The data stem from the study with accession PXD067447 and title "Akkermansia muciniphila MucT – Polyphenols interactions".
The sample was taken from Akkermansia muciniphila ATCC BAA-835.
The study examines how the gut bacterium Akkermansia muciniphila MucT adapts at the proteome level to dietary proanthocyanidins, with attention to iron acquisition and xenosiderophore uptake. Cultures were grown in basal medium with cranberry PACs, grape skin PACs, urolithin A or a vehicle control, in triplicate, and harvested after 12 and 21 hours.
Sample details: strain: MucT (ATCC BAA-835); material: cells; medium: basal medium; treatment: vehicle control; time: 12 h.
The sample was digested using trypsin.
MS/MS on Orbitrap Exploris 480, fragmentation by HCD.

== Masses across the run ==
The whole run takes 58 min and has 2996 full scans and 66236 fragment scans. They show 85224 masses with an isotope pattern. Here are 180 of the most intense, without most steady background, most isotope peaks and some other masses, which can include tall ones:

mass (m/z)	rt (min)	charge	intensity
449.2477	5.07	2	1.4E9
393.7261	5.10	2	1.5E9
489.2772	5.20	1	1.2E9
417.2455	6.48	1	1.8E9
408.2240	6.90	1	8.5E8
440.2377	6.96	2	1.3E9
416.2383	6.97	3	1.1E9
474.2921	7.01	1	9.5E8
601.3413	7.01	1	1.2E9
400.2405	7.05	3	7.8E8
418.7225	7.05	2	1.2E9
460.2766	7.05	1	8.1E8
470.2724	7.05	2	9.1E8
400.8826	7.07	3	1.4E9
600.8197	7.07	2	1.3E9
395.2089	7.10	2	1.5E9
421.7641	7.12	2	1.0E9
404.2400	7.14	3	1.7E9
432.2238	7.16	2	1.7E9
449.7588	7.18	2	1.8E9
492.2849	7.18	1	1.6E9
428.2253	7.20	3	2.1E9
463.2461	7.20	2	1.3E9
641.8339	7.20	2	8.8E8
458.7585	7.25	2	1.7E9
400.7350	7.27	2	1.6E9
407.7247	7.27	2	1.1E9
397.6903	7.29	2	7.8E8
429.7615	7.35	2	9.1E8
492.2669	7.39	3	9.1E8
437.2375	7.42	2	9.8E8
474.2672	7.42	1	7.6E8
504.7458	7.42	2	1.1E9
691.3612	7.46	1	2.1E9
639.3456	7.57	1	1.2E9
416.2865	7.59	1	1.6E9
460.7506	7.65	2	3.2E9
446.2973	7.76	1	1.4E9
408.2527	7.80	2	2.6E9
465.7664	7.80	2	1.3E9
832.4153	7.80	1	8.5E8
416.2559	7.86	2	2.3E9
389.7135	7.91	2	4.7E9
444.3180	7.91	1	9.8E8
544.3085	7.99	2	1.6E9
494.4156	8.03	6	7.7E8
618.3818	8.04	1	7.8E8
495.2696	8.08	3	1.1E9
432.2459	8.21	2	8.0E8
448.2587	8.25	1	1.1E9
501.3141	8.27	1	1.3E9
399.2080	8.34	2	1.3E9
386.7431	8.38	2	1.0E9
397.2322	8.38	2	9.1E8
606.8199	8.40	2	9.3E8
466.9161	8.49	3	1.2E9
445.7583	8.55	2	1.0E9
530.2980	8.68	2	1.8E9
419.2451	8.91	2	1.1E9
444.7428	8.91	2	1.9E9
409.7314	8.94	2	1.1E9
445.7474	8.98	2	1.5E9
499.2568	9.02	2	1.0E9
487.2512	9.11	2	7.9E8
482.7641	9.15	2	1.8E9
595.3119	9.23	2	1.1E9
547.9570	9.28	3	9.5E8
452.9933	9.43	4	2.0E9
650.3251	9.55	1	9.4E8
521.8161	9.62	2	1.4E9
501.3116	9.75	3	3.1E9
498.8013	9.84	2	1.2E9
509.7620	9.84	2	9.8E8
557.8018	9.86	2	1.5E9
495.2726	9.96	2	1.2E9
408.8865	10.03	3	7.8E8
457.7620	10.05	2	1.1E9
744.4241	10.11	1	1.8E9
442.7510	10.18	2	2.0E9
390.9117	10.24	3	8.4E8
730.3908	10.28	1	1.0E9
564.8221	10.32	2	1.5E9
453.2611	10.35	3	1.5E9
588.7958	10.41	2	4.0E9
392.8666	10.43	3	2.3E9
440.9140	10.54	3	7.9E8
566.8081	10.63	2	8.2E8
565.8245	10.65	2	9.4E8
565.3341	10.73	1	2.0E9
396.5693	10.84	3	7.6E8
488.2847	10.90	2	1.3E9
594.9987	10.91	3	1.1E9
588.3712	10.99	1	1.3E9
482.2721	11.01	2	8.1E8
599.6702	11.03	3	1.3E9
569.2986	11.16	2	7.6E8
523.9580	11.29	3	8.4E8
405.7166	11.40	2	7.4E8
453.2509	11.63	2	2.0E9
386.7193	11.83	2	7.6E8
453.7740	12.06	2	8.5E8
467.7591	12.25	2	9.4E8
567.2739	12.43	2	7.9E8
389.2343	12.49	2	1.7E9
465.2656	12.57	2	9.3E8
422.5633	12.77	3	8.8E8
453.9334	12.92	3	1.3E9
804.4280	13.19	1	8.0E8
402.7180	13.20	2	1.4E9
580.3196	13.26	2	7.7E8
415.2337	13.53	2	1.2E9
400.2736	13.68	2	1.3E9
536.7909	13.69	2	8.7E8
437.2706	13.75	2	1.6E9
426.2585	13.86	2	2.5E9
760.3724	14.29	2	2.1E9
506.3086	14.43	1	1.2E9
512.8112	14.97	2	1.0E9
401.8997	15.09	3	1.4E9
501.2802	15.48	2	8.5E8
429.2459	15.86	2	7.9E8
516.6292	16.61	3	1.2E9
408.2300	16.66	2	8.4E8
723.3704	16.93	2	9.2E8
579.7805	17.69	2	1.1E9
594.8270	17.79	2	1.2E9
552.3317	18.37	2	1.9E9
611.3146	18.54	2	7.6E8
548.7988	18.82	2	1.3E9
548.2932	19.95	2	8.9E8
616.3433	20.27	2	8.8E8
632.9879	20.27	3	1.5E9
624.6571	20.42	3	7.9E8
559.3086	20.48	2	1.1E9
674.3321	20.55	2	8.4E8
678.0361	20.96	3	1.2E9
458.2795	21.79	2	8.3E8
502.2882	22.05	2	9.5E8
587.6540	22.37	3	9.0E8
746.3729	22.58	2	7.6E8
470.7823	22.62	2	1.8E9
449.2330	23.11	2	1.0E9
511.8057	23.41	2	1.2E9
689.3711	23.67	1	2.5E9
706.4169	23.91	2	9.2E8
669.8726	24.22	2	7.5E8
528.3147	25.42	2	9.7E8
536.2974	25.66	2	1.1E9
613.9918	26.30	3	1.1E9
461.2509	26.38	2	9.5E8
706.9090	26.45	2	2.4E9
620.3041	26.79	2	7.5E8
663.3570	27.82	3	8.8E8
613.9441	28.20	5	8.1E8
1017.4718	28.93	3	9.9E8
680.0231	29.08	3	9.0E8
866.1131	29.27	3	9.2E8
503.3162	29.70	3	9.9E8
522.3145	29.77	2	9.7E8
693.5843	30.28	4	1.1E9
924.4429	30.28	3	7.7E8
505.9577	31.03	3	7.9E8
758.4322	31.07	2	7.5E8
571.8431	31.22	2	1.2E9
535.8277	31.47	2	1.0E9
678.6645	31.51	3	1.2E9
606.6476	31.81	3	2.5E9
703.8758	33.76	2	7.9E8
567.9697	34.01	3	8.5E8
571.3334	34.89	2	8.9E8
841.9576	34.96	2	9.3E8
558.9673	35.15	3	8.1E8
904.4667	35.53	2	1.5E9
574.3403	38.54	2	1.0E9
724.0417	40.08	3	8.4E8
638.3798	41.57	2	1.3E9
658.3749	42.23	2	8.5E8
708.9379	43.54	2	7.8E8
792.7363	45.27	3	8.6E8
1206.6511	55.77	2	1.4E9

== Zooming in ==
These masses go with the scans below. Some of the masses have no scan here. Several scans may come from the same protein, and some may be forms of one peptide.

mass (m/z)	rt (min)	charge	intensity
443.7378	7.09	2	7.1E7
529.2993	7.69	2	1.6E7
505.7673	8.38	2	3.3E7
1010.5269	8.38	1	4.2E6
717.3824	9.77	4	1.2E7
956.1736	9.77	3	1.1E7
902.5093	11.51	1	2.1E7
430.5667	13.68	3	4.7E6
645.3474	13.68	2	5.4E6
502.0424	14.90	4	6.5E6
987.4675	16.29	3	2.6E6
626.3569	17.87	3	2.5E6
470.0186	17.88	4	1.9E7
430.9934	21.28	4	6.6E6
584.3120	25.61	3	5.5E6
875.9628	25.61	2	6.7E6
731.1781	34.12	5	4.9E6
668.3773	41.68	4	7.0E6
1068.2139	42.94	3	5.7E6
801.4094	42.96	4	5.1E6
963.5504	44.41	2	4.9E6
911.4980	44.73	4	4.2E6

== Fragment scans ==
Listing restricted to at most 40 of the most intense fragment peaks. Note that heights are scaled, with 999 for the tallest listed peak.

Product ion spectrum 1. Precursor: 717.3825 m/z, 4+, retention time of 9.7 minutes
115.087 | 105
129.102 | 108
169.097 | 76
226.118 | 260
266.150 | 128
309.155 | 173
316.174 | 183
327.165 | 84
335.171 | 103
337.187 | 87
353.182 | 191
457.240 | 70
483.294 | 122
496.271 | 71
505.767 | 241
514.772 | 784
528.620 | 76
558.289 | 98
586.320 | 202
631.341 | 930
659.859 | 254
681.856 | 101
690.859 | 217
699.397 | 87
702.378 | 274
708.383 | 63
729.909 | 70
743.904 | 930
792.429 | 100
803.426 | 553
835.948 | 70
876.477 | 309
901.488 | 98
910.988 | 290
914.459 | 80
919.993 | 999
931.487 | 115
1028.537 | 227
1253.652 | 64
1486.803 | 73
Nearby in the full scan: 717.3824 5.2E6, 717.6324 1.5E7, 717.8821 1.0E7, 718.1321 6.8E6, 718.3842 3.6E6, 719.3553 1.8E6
Fragment assignments: 919.993 (b19^2+) | 631.341 (y7) | 743.904 (b15^2+) | 514.772 (y11^2+) | 803.426 (y9) | 876.477 (b18^2+) | 910.988 (b19-H2O^2+) | 702.378 (y8) | 226.118 (int. PQ) | 659.859 (b13^2+) | 505.767 (y11-H2O^2+) | 1028.537 (y11) | 690.859 (y15^2+) | 586.320 (b5) | 353.182 (int. PPAS) | 316.174 (y7^2+) | 309.155 (int. PQT-H2O) | 266.150 (int. PAP) | 931.487 (y10) | 129.102 (b2^2+) | 681.856 (y15-H2O^2+) | 792.429 (b16^2+) | 558.289 (y12^2+) | 337.187 (int. PAPA) | 327.165 (int. PQT) | 914.459 (y10-NH3) | 169.097 (int. AP) | 528.620 (b16^3+) | 1486.803 (b15) | 496.271 (b15^3+) | 457.240 (y10-H2O^2+) | 708.383 (b14^2+)
Best match: KKEEAPGNKPAPAPAPPASPQTAPASSAAK - 90%

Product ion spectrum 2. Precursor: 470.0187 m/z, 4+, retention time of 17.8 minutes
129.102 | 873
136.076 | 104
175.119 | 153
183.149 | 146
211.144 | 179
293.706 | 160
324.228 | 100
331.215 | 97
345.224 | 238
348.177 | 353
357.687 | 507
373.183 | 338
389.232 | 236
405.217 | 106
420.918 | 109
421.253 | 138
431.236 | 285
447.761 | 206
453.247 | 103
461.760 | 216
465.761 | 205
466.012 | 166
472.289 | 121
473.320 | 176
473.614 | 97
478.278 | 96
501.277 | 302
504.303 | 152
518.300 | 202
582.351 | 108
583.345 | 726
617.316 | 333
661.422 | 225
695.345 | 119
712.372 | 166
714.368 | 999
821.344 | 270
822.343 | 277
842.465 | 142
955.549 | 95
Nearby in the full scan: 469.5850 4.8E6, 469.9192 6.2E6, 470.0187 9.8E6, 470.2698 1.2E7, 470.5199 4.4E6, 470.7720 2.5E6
Fragment assignments: 714.368 (y5) | 583.345 (y9^2+) | 357.687 (y5^2+) | 348.177 (b6-NH3^2+) | 373.183 (b3) | 617.316 (y4) | 501.277 (b4) | 431.236 (y3) | 389.232 (y9^3+) | 461.760 (b8^2+) | 465.761 (prec-NH3^4+) | 518.300 (b9^2+) | 211.144 (int. PL) | 466.012 (prec-NH3^4+ M+1) | 712.372 (b6) | 175.119 (y1) | 183.149 (int. PL-CO) | 842.465 (y6) | 421.253 (b11^3+ M+1) | 695.345 (b6-NH3) | 420.918 (b11^3+) | 582.351 (b10^2+) | 405.217 (b7^2+) | 453.247 (b8-NH3^2+) | 324.228 (int. PLL) | 478.278 (y7^2+) | 955.549 (y7)
Best match: RTDKPNPLLKPWQQR - 99%

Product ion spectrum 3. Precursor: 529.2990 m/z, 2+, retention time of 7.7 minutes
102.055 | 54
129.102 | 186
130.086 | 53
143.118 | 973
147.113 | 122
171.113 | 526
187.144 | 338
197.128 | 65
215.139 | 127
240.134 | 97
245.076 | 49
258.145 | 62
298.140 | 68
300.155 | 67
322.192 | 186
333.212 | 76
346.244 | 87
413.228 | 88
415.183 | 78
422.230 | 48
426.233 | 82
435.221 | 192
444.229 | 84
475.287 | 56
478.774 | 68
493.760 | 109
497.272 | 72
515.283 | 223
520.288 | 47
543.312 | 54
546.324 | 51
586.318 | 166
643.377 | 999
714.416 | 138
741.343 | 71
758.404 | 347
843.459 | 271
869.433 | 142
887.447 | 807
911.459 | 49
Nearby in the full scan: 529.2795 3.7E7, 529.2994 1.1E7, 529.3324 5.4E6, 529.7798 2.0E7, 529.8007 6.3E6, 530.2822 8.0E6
Fragment assignments: 187.144 (a2) | 843.459 (y8) | 515.283 (y5) | 129.102 (y1-H2O) | 586.318 (y6) | 714.416 (y7) | 215.139 (b2) | 147.113 (y1) | 240.134 (int. APA) | 413.228 (y8-H2O^2+) | 426.233 (int. EKAP) | 497.272 (y5-H2O) | 478.774 (y9^2+) | 197.128 (b2-H2O) | 258.145 (y5^2+) | 102.055 (Imm-E) | 543.312 (b5) | 130.086 (y1-NH3) | 422.230 (y8^2+) | 520.288 (prec-H2O^2+)
Best match: TLEKAPAAEK - 99%
Probably co-isolated: AVEDPAEKAK, charge 2, m/z 529.28; its peaks: 171.113 (b2) | 300.155 (b3) | 346.244 (y3) | 415.183 (b4) | 475.287 (y4) | 546.324 (y5) | 643.377 (y6) | 758.404 (y7) | 887.447 (y8)

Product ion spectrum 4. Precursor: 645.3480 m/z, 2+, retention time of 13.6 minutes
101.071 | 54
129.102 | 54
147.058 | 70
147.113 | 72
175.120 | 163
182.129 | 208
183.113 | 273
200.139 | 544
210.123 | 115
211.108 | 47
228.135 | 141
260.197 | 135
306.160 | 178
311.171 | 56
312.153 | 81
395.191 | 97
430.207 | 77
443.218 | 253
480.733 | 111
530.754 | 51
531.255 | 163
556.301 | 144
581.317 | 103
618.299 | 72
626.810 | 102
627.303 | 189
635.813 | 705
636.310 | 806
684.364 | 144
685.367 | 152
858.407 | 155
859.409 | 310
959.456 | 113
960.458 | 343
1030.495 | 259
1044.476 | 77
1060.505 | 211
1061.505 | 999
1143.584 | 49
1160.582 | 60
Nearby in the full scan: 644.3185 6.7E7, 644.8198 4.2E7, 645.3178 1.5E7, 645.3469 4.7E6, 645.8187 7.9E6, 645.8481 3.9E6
Fragment assignments: 1030.495 (b10) | 260.197 (y2) | 581.317 (y10^2+) | 147.113 (y1) | 101.071 (a2) | 129.102 (y1-H2O) | 1143.584 (b11)
Best match: AGPYSRPVSDLK - 90%

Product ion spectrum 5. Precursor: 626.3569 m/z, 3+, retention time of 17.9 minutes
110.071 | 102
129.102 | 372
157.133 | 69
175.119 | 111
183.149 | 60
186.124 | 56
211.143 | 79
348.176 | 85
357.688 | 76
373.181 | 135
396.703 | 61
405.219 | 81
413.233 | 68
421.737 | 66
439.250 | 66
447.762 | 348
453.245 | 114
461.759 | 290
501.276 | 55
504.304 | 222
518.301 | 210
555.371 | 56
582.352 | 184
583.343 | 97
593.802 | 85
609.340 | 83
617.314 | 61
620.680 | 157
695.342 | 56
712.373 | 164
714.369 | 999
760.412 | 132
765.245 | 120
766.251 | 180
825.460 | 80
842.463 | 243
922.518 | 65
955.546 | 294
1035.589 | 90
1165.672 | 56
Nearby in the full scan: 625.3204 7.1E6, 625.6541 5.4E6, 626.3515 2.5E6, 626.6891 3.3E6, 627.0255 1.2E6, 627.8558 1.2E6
The same neutral mass as scan 2, in a different charge state and at about the same time. Recurring here: that scan's b10^2+, y1, y4, y5, y5^2+, y6, y7 and y9^2+.
Fragment assignments: 714.369 (y5) | 955.546 (y7) | 461.759 (b8^2+) | 842.463 (y6) | 518.301 (b9^2+) | 582.352 (b10^2+) | 712.373 (b6) | 620.680 (prec-NH3^3+) | 373.181 (b3) | 453.245 (b8-NH3^2+) | 175.119 (y1) | 583.343 (y9^2+) | 1035.589 (b9) | 348.176 (b6-NH3^2+) | 405.219 (b7^2+) | 211.143 (int. PL) | 357.688 (y5^2+) | 421.737 (y6^2+) | 922.518 (b8) | 396.703 (b7-NH3^2+) | 617.314 (y4) | 183.149 (int. PL-CO) | 695.342 (b6-NH3) | 1165.672 (y9) | 501.276 (b4)
Best match: RTDKPNPLLKPWQQR - 99%

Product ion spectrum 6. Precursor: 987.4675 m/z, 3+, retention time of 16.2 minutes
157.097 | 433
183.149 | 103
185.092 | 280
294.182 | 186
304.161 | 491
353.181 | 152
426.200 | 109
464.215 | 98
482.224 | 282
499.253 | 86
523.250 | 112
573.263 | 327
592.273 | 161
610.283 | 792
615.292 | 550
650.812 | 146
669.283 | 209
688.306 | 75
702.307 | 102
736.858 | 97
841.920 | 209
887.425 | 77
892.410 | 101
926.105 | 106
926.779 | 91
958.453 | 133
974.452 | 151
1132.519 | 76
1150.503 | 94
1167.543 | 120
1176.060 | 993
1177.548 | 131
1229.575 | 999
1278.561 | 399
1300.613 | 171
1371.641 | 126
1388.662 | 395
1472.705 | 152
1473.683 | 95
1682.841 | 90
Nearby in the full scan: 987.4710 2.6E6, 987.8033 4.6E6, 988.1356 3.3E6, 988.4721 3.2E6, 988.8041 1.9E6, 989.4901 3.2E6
Fragment assignments: 1229.575 (y12) | 1176.060 (y23^2+) | 610.283 (b6) | 615.292 (y12^2+) | 304.161 (y2) | 157.097 (a2) | 1278.561 (b12) | 1388.662 (y27^2+) | 573.263 (y5) | 482.224 (b5) | 185.092 (b2) | 669.283 (int. PGQEEQ) | 841.920 (y17^2+) | 1300.613 (y13) | 592.273 (b6-H2O) | 353.181 (b4) | 1472.705 (y15) | 974.452 (y9) | 650.812 (y13^2+) | 958.453 (y28^3+) | 1371.641 (y14) | 1167.543 (y23-NH3^2+) | 523.250 (y10^2+) | 426.200 (int. PAEQ) | 926.105 (y27^3+) | 702.307 (y6) | 892.410 (b9) | 464.215 (b5-H2O) | 736.858 (y15^2+) | 1150.503 (b11) | 1682.841 (y17) | 887.425 (y8) | 1132.519 (y11)
Best match: SPPAEQPGQEEQPITAAPSASGKEPGDER - 98%

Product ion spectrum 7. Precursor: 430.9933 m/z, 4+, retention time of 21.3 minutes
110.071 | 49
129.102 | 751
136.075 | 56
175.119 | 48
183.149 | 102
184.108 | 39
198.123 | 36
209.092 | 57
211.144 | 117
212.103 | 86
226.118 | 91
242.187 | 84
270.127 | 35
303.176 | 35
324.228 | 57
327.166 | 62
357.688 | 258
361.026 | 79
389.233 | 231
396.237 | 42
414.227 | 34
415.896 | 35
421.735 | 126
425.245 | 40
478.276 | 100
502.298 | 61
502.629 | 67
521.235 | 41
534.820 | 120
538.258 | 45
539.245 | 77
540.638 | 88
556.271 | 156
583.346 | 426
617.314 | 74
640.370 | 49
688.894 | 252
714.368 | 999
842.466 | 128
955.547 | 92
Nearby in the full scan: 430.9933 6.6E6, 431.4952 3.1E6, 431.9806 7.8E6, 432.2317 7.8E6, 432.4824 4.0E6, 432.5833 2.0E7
Against scan 2, the neutral mass is about 156.10 Da lighter. Shared peaks include scan 2's y4, y5, y5^2+, y6, y7, y7^2+, y9^2+ and y9^3+. Moved by the same mass, divided by the ion's charge: scan 2's b6 to 556.271 (b5 here), b7^2+ to 327.166 (b6^2+ here).
Fragment assignments: 714.368 (y5) | 583.346 (y9^2+) | 357.688 (y5^2+) | 688.894 (y11^2+) | 389.233 (y9^3+) | 556.271 (b5) | 842.466 (y6) | 421.735 (y6^2+) | 534.820 (y8^2+) | 211.144 (int. PL) | 183.149 (int. PL-CO) | 478.276 (y7^2+) | 955.547 (y7) | 540.638 (y13^3+) | 212.103 (int. PN) | 242.187 (int. LK) | 539.245 (b5-NH3) | 617.314 (y4) | 502.629 (y12^3+ M+1) | 327.166 (b6^2+) | 502.298 (y12^3+) | 324.228 (int. PLL) | 640.370 (y10^2+) | 175.119 (y1) | 538.258 (b5-H2O) | 184.108 (int. PN-CO) | 303.176 (y2) | 270.127 (b5-NH3^2+)
Best match: TDKPNPLLKPWQQR - 99%

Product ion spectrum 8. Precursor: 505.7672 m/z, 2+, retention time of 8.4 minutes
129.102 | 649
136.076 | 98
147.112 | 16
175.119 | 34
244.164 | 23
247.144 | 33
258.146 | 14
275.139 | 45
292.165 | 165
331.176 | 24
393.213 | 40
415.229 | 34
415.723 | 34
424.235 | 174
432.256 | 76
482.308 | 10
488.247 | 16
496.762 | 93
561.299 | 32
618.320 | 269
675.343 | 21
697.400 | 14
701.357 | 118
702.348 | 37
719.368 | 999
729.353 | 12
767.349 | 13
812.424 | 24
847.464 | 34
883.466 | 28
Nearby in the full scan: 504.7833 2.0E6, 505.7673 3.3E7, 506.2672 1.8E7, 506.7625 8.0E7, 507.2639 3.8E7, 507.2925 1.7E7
Fragment assignments: 719.368 (y7) | 618.320 (y6) | 424.235 (y8^2+) | 292.165 (b2) | 701.357 (y7-H2O) | 136.076 (Imm-Y) | 496.762 (prec-H2O^2+) | 432.256 (y4) | 275.139 (b2-NH3) | 393.213 (b3) | 415.723 (y8-NH3^2+) | 415.229 (y4-NH3) | 175.119 (y1) | 847.464 (y8) | 561.299 (y5) | 258.146 (int. GSL)
Best match: YKTGEGSLR - 99%

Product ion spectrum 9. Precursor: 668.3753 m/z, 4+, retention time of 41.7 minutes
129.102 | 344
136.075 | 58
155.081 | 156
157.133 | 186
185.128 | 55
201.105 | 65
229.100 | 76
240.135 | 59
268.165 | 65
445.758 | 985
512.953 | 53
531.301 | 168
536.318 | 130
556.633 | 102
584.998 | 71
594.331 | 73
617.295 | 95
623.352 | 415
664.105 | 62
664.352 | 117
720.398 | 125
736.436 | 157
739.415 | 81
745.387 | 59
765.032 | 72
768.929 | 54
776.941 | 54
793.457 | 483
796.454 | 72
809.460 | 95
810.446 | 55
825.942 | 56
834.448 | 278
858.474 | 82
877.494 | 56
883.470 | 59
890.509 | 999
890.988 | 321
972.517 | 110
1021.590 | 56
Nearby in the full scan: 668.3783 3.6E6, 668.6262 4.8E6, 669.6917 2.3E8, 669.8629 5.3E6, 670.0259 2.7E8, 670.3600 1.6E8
Fragment assignments: 890.509 (y8) | 445.758 (y8^2+) | 793.457 (y7) | 623.352 (y5) | 890.988 (b15^2+) | 834.448 (b14^2+) | 736.436 (y6) | 155.081 (int. PG) | 536.318 (y4) | 720.398 (b12^2+) | 972.517 (b8) | 556.633 (b14^3+) | 617.295 (b5) | 858.474 (b7) | 229.100 (int. PM) | 594.331 (b15^3+) | 268.165 (int. LPG) | 201.105 (int. PM-CO) | 745.387 (b6) | 240.135 (b2-H2O) | 768.929 (b13^2+) | 512.953 (b13^3+)
Best match: KEDMLKLNPKLEPMLPGLSTLFR - 99%

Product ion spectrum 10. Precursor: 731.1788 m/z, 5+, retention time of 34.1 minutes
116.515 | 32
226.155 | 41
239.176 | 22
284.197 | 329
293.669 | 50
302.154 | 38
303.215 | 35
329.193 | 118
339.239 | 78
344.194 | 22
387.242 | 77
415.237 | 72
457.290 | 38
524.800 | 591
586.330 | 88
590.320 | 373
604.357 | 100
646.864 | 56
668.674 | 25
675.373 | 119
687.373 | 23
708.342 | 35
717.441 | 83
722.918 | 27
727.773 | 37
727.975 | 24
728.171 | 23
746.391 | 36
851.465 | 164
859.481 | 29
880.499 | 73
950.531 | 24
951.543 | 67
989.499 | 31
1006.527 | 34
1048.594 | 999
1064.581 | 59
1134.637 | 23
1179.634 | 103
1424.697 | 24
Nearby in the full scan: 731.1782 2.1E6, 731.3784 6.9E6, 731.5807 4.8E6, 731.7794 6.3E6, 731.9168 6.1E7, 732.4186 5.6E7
Fragment assignments: 586.330 (y5) | 293.669 (y5^2+) | 727.773 (prec-NH3^5+) | 746.391 (b20^3+) | 303.215 (y2) | 708.342 (y14^2+) | 1006.527 (b18^2+) | 727.975 (prec-NH3^5+ M+1) | 1424.697 (b12) | 687.373 (y6) | 728.171 (prec-NH3^5+ M+2) | 344.194 (y6^2+)
Best match: GFNLHQWEDLLAPKPPPAPKPESGGTAETPADKR - 60%
Probably co-isolated: IGIMPAYIFKPGR, charge 2, m/z 731.91; its peaks: 284.197 (b3) | 329.193 (y3) | 415.237 (b4) | 457.290 (y4) | 604.357 (y5) | 717.441 (y6) | 880.499 (y7) | 951.543 (y8) | 1048.594 (y9) | 1134.637 (b10) | 1179.634 (y10)

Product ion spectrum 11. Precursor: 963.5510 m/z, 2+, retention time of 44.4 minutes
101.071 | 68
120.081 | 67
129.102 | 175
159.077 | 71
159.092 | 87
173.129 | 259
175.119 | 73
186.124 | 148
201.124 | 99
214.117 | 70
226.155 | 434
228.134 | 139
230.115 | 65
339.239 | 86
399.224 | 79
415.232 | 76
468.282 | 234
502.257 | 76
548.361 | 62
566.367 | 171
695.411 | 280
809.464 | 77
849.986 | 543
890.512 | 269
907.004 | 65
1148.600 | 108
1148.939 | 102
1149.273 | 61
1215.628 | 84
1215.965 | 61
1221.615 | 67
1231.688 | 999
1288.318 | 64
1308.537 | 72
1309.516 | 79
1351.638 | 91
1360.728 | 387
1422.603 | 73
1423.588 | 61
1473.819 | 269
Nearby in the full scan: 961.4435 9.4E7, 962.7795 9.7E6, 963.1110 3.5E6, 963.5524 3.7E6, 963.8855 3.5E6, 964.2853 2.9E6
Fragment assignments: 1231.688 (y11) | 849.986 (y15^2+) | 226.155 (int. PK) | 1360.728 (y12) | 695.411 (b6) | 890.512 (y8) | 1473.819 (y13) | 173.129 (int. LS-CO) | 468.282 (int. PKLE) | 566.367 (b5) | 228.134 (b2) | 201.124 (int. LS) | 339.239 (int. PKL) | 175.119 (y1) | 120.081 (Imm-F) | 907.004 (y16^2+) | 548.361 (b5-H2O)
Best match: LNPKLEPMLPGLSTLFR - 90%

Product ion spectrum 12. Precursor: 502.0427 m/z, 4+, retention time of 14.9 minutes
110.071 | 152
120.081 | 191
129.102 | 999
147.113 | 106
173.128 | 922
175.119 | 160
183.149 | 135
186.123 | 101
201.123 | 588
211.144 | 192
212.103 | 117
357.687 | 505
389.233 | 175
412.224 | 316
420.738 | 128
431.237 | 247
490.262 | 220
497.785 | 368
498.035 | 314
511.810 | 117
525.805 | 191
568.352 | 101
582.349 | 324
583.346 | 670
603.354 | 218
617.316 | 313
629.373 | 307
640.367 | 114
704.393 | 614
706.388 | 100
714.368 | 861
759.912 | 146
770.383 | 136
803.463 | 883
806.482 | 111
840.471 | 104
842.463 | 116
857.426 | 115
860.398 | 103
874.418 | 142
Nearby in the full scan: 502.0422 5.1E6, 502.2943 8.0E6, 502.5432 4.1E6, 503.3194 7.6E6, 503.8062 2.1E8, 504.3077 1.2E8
Relative to scan 5, this peptide measures about 128.09 Da heavier. The peaks in common include that scan's y1, y4, y5, y5^2+, y6 and y9^2+. Moved by the same mass, divided by the ion's charge: that scan's b4 to 629.373 (b5 here), b6 to 840.471 (b7 here), b8^2+ to 525.805 (b9^2+ here), b9^2+ to 582.349 (b10^2+ here).
Fragment assignments: 714.368 (y5) | 583.346 (y9^2+) | 357.687 (y5^2+) | 497.785 (prec-NH3^4+) | 582.349 (b10^2+) | 412.224 (b7-NH3^2+) | 498.035 (prec-NH3^4+ M+1) | 617.316 (y4) | 629.373 (b5) | 431.237 (y3) | 211.144 (int. PL) | 525.805 (b9^2+) | 389.233 (y9^3+) | 175.119 (y1) | 183.149 (int. PL-CO) | 420.738 (b7^2+) | 212.103 (int. PN) | 842.463 (y6) | 640.367 (y10^2+) | 840.471 (b7)
Best match: KRTDKPNPLLKPWQQR - 99%

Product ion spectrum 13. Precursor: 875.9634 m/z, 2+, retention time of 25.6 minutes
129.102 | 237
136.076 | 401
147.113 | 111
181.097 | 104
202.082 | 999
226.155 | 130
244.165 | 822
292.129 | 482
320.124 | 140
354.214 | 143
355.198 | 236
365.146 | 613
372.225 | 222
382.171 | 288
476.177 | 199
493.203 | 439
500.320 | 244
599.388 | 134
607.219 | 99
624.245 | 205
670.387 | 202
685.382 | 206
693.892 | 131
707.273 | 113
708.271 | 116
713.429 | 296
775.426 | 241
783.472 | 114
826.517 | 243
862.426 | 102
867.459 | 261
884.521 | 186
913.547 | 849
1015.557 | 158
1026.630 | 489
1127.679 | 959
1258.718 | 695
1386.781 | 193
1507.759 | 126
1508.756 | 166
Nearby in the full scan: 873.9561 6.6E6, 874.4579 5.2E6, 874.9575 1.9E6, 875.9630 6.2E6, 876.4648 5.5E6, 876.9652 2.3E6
Fragment assignments: 202.082 (b2) | 1127.679 (y10) | 913.547 (y8) | 244.165 (y2) | 1258.718 (y11) | 365.146 (b3) | 1026.630 (y9) | 292.129 (int. YQ) | 493.203 (b4) | 136.076 (Imm-Y) | 713.429 (y6) | 500.320 (y4) | 826.517 (y7) | 775.426 (y13^2+) | 129.102 (y1-H2O) | 355.198 (y3-NH3) | 372.225 (y3) | 685.382 (y12-NH3^2+) | 624.245 (b5) | 476.177 (b4-NH3) | 1386.781 (y12) | 1508.756 (b13 M+1) | 354.214 (y3-H2O) | 599.388 (y5) | 693.892 (y12^2+) | 226.155 (y2-H2O) | 1507.759 (b13) | 708.271 (b6-NH3) | 147.113 (y1) | 607.219 (b5-NH3)
Best match: SNYQMTLSLNVKQPK - 99%

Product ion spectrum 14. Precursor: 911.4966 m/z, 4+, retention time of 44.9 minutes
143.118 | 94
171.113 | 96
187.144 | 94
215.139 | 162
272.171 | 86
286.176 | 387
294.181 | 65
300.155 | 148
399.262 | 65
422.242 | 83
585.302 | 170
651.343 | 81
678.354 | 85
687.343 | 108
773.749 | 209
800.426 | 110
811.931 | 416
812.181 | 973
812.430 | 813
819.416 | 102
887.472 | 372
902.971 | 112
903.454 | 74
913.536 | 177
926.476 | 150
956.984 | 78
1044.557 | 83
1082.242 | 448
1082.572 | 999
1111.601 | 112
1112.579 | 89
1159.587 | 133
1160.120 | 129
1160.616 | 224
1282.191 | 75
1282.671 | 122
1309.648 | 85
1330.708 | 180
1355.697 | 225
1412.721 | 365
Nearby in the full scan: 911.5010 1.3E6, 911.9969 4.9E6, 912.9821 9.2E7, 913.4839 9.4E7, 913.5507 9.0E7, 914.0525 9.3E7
Fragment assignments: 1082.572 (y29^3+ M+1) | 1082.242 (y29^3+) | 286.176 (b3) | 887.472 (y24^3+) | 1160.616 (y21^2+ M+1) | 773.749 (y21^3+) | 1330.708 (y24^2+) | 585.302 (int. PPVQY) | 215.139 (b2) | 1160.120 (y21^2+) | 1111.601 (y20^2+) | 187.144 (a2) | 422.242 (int. PPVQ) | 651.343 (y5) | 956.984 (y17^2+) | 1282.191 (y23^2+) | 294.181 (int. PPV) | 399.262 (b4)
Best match: TIALPPVQYPPFPPVLPTRPAEGAMTHIYELAR - 90%

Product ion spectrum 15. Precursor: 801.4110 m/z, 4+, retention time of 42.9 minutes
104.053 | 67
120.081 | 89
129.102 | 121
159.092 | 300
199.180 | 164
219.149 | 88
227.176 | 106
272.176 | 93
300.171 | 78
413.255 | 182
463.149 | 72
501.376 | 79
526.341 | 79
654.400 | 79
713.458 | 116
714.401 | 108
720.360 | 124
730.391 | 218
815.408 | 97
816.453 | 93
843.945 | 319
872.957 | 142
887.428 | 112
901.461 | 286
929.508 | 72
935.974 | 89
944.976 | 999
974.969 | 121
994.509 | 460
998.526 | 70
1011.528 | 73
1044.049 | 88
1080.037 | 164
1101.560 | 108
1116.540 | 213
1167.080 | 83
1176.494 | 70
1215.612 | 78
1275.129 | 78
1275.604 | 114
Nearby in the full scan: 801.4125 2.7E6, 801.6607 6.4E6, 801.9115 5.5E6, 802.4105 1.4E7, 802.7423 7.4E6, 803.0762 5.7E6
Fragment assignments: 944.976 (y18^2+) | 994.509 (y19^2+) | 843.945 (y16^2+) | 159.092 (Imm-W) | 901.461 (y17^2+) | 1116.540 (b9) | 413.255 (b3) | 199.180 (a2) | 129.102 (y1-H2O) | 713.458 (y6) | 714.401 (y13^2+) | 1101.560 (y21^2+) | 227.176 (b2) | 272.176 (int. LW-CO) | 935.974 (y18-H2O^2+) | 1044.049 (y20^2+) | 1167.080 (y22^2+) | 501.376 (y4) | 526.341 (b4) | 654.400 (b5) | 1275.129 (y24^2+) | 1215.612 (b10) | 300.171 (int. LW) | 463.149 (int. SEMD) | 104.053 (Imm-M)
Best match: LLWLQSEMDVVSDGSDGDRLAAMPDKILK - 99%

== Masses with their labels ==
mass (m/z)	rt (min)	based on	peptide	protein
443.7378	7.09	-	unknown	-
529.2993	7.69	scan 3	TLEKAPAAEK	Uncharacterized protein (B2UMZ7)
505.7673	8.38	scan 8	YKTGEGSLR	Uncharacterized protein (B2UMZ7)
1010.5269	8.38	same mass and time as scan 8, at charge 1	YKTGEGSLR	Uncharacterized protein (B2UMZ7)
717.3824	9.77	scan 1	KKEEAPGNKPAPAPAPPASPQTAPASSAAK	Uncharacterized protein (B2UMZ7)
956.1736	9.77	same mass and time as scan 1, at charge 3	KKEEAPGNKPAPAPAPPASPQTAPASSAAK	Uncharacterized protein (B2UMZ7)
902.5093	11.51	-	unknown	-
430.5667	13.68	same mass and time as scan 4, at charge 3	AGPYSRPVSDLK	Uncharacterized protein (B2UMZ7)
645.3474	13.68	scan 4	AGPYSRPVSDLK	Uncharacterized protein (B2UMZ7)
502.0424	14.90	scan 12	KRTDKPNPLLKPWQQR	Uncharacterized protein (B2UMZ7)
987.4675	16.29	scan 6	SPPAEQPGQEEQPITAAPSASGKEPGDER	Uncharacterized protein (B2UMZ7)
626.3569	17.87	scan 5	RTDKPNPLLKPWQQR	Uncharacterized protein (B2UMZ7)
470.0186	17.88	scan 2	RTDKPNPLLKPWQQR	Uncharacterized protein (B2UMZ7)
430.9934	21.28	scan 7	TDKPNPLLKPWQQR	Uncharacterized protein (B2UMZ7)
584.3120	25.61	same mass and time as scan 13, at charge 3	SNYQMTLSLNVKQPK	Uncharacterized protein (B2UMZ7)
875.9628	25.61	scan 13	SNYQMTLSLNVKQPK	Uncharacterized protein (B2UMZ7)
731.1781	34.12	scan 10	GFNLHQWEDLLAPKPPPAPKPESGGTAETPADKR (uncertain)	Uncharacterized protein (B2UMZ7), if the peptide is right
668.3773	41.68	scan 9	KEDMLKLNPKLEPMLPGLSTLFR	Uncharacterized protein (B2UMZ7)
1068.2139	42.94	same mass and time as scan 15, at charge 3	LLWLQSEMDVVSDGSDGDRLAAMPDKILK	Uncharacterized protein (B2UMZ7)
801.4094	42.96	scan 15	LLWLQSEMDVVSDGSDGDRLAAMPDKILK	Uncharacterized protein (B2UMZ7)
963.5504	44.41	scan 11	LNPKLEPMLPGLSTLFR	Uncharacterized protein (B2UMZ7)
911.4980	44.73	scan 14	TIALPPVQYPPFPPVLPTRPAEGAMTHIYELAR	Uncharacterized protein (B2UMZ7)

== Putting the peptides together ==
- Scans 1, 2, 3, 4, 5, 6, 7, 8, 9, 11, 12, 13, 14 and 15: 13 peptides of Uncharacterized protein (Amuc_0364, B2UMZ7). These scans cover residues 60-88, 98-130, 154-168, 173-195, 248-276, 290-305, 312-321, 393-401, 410-421 and 494-523 of its 526 residues. Scan 10 may belong here too.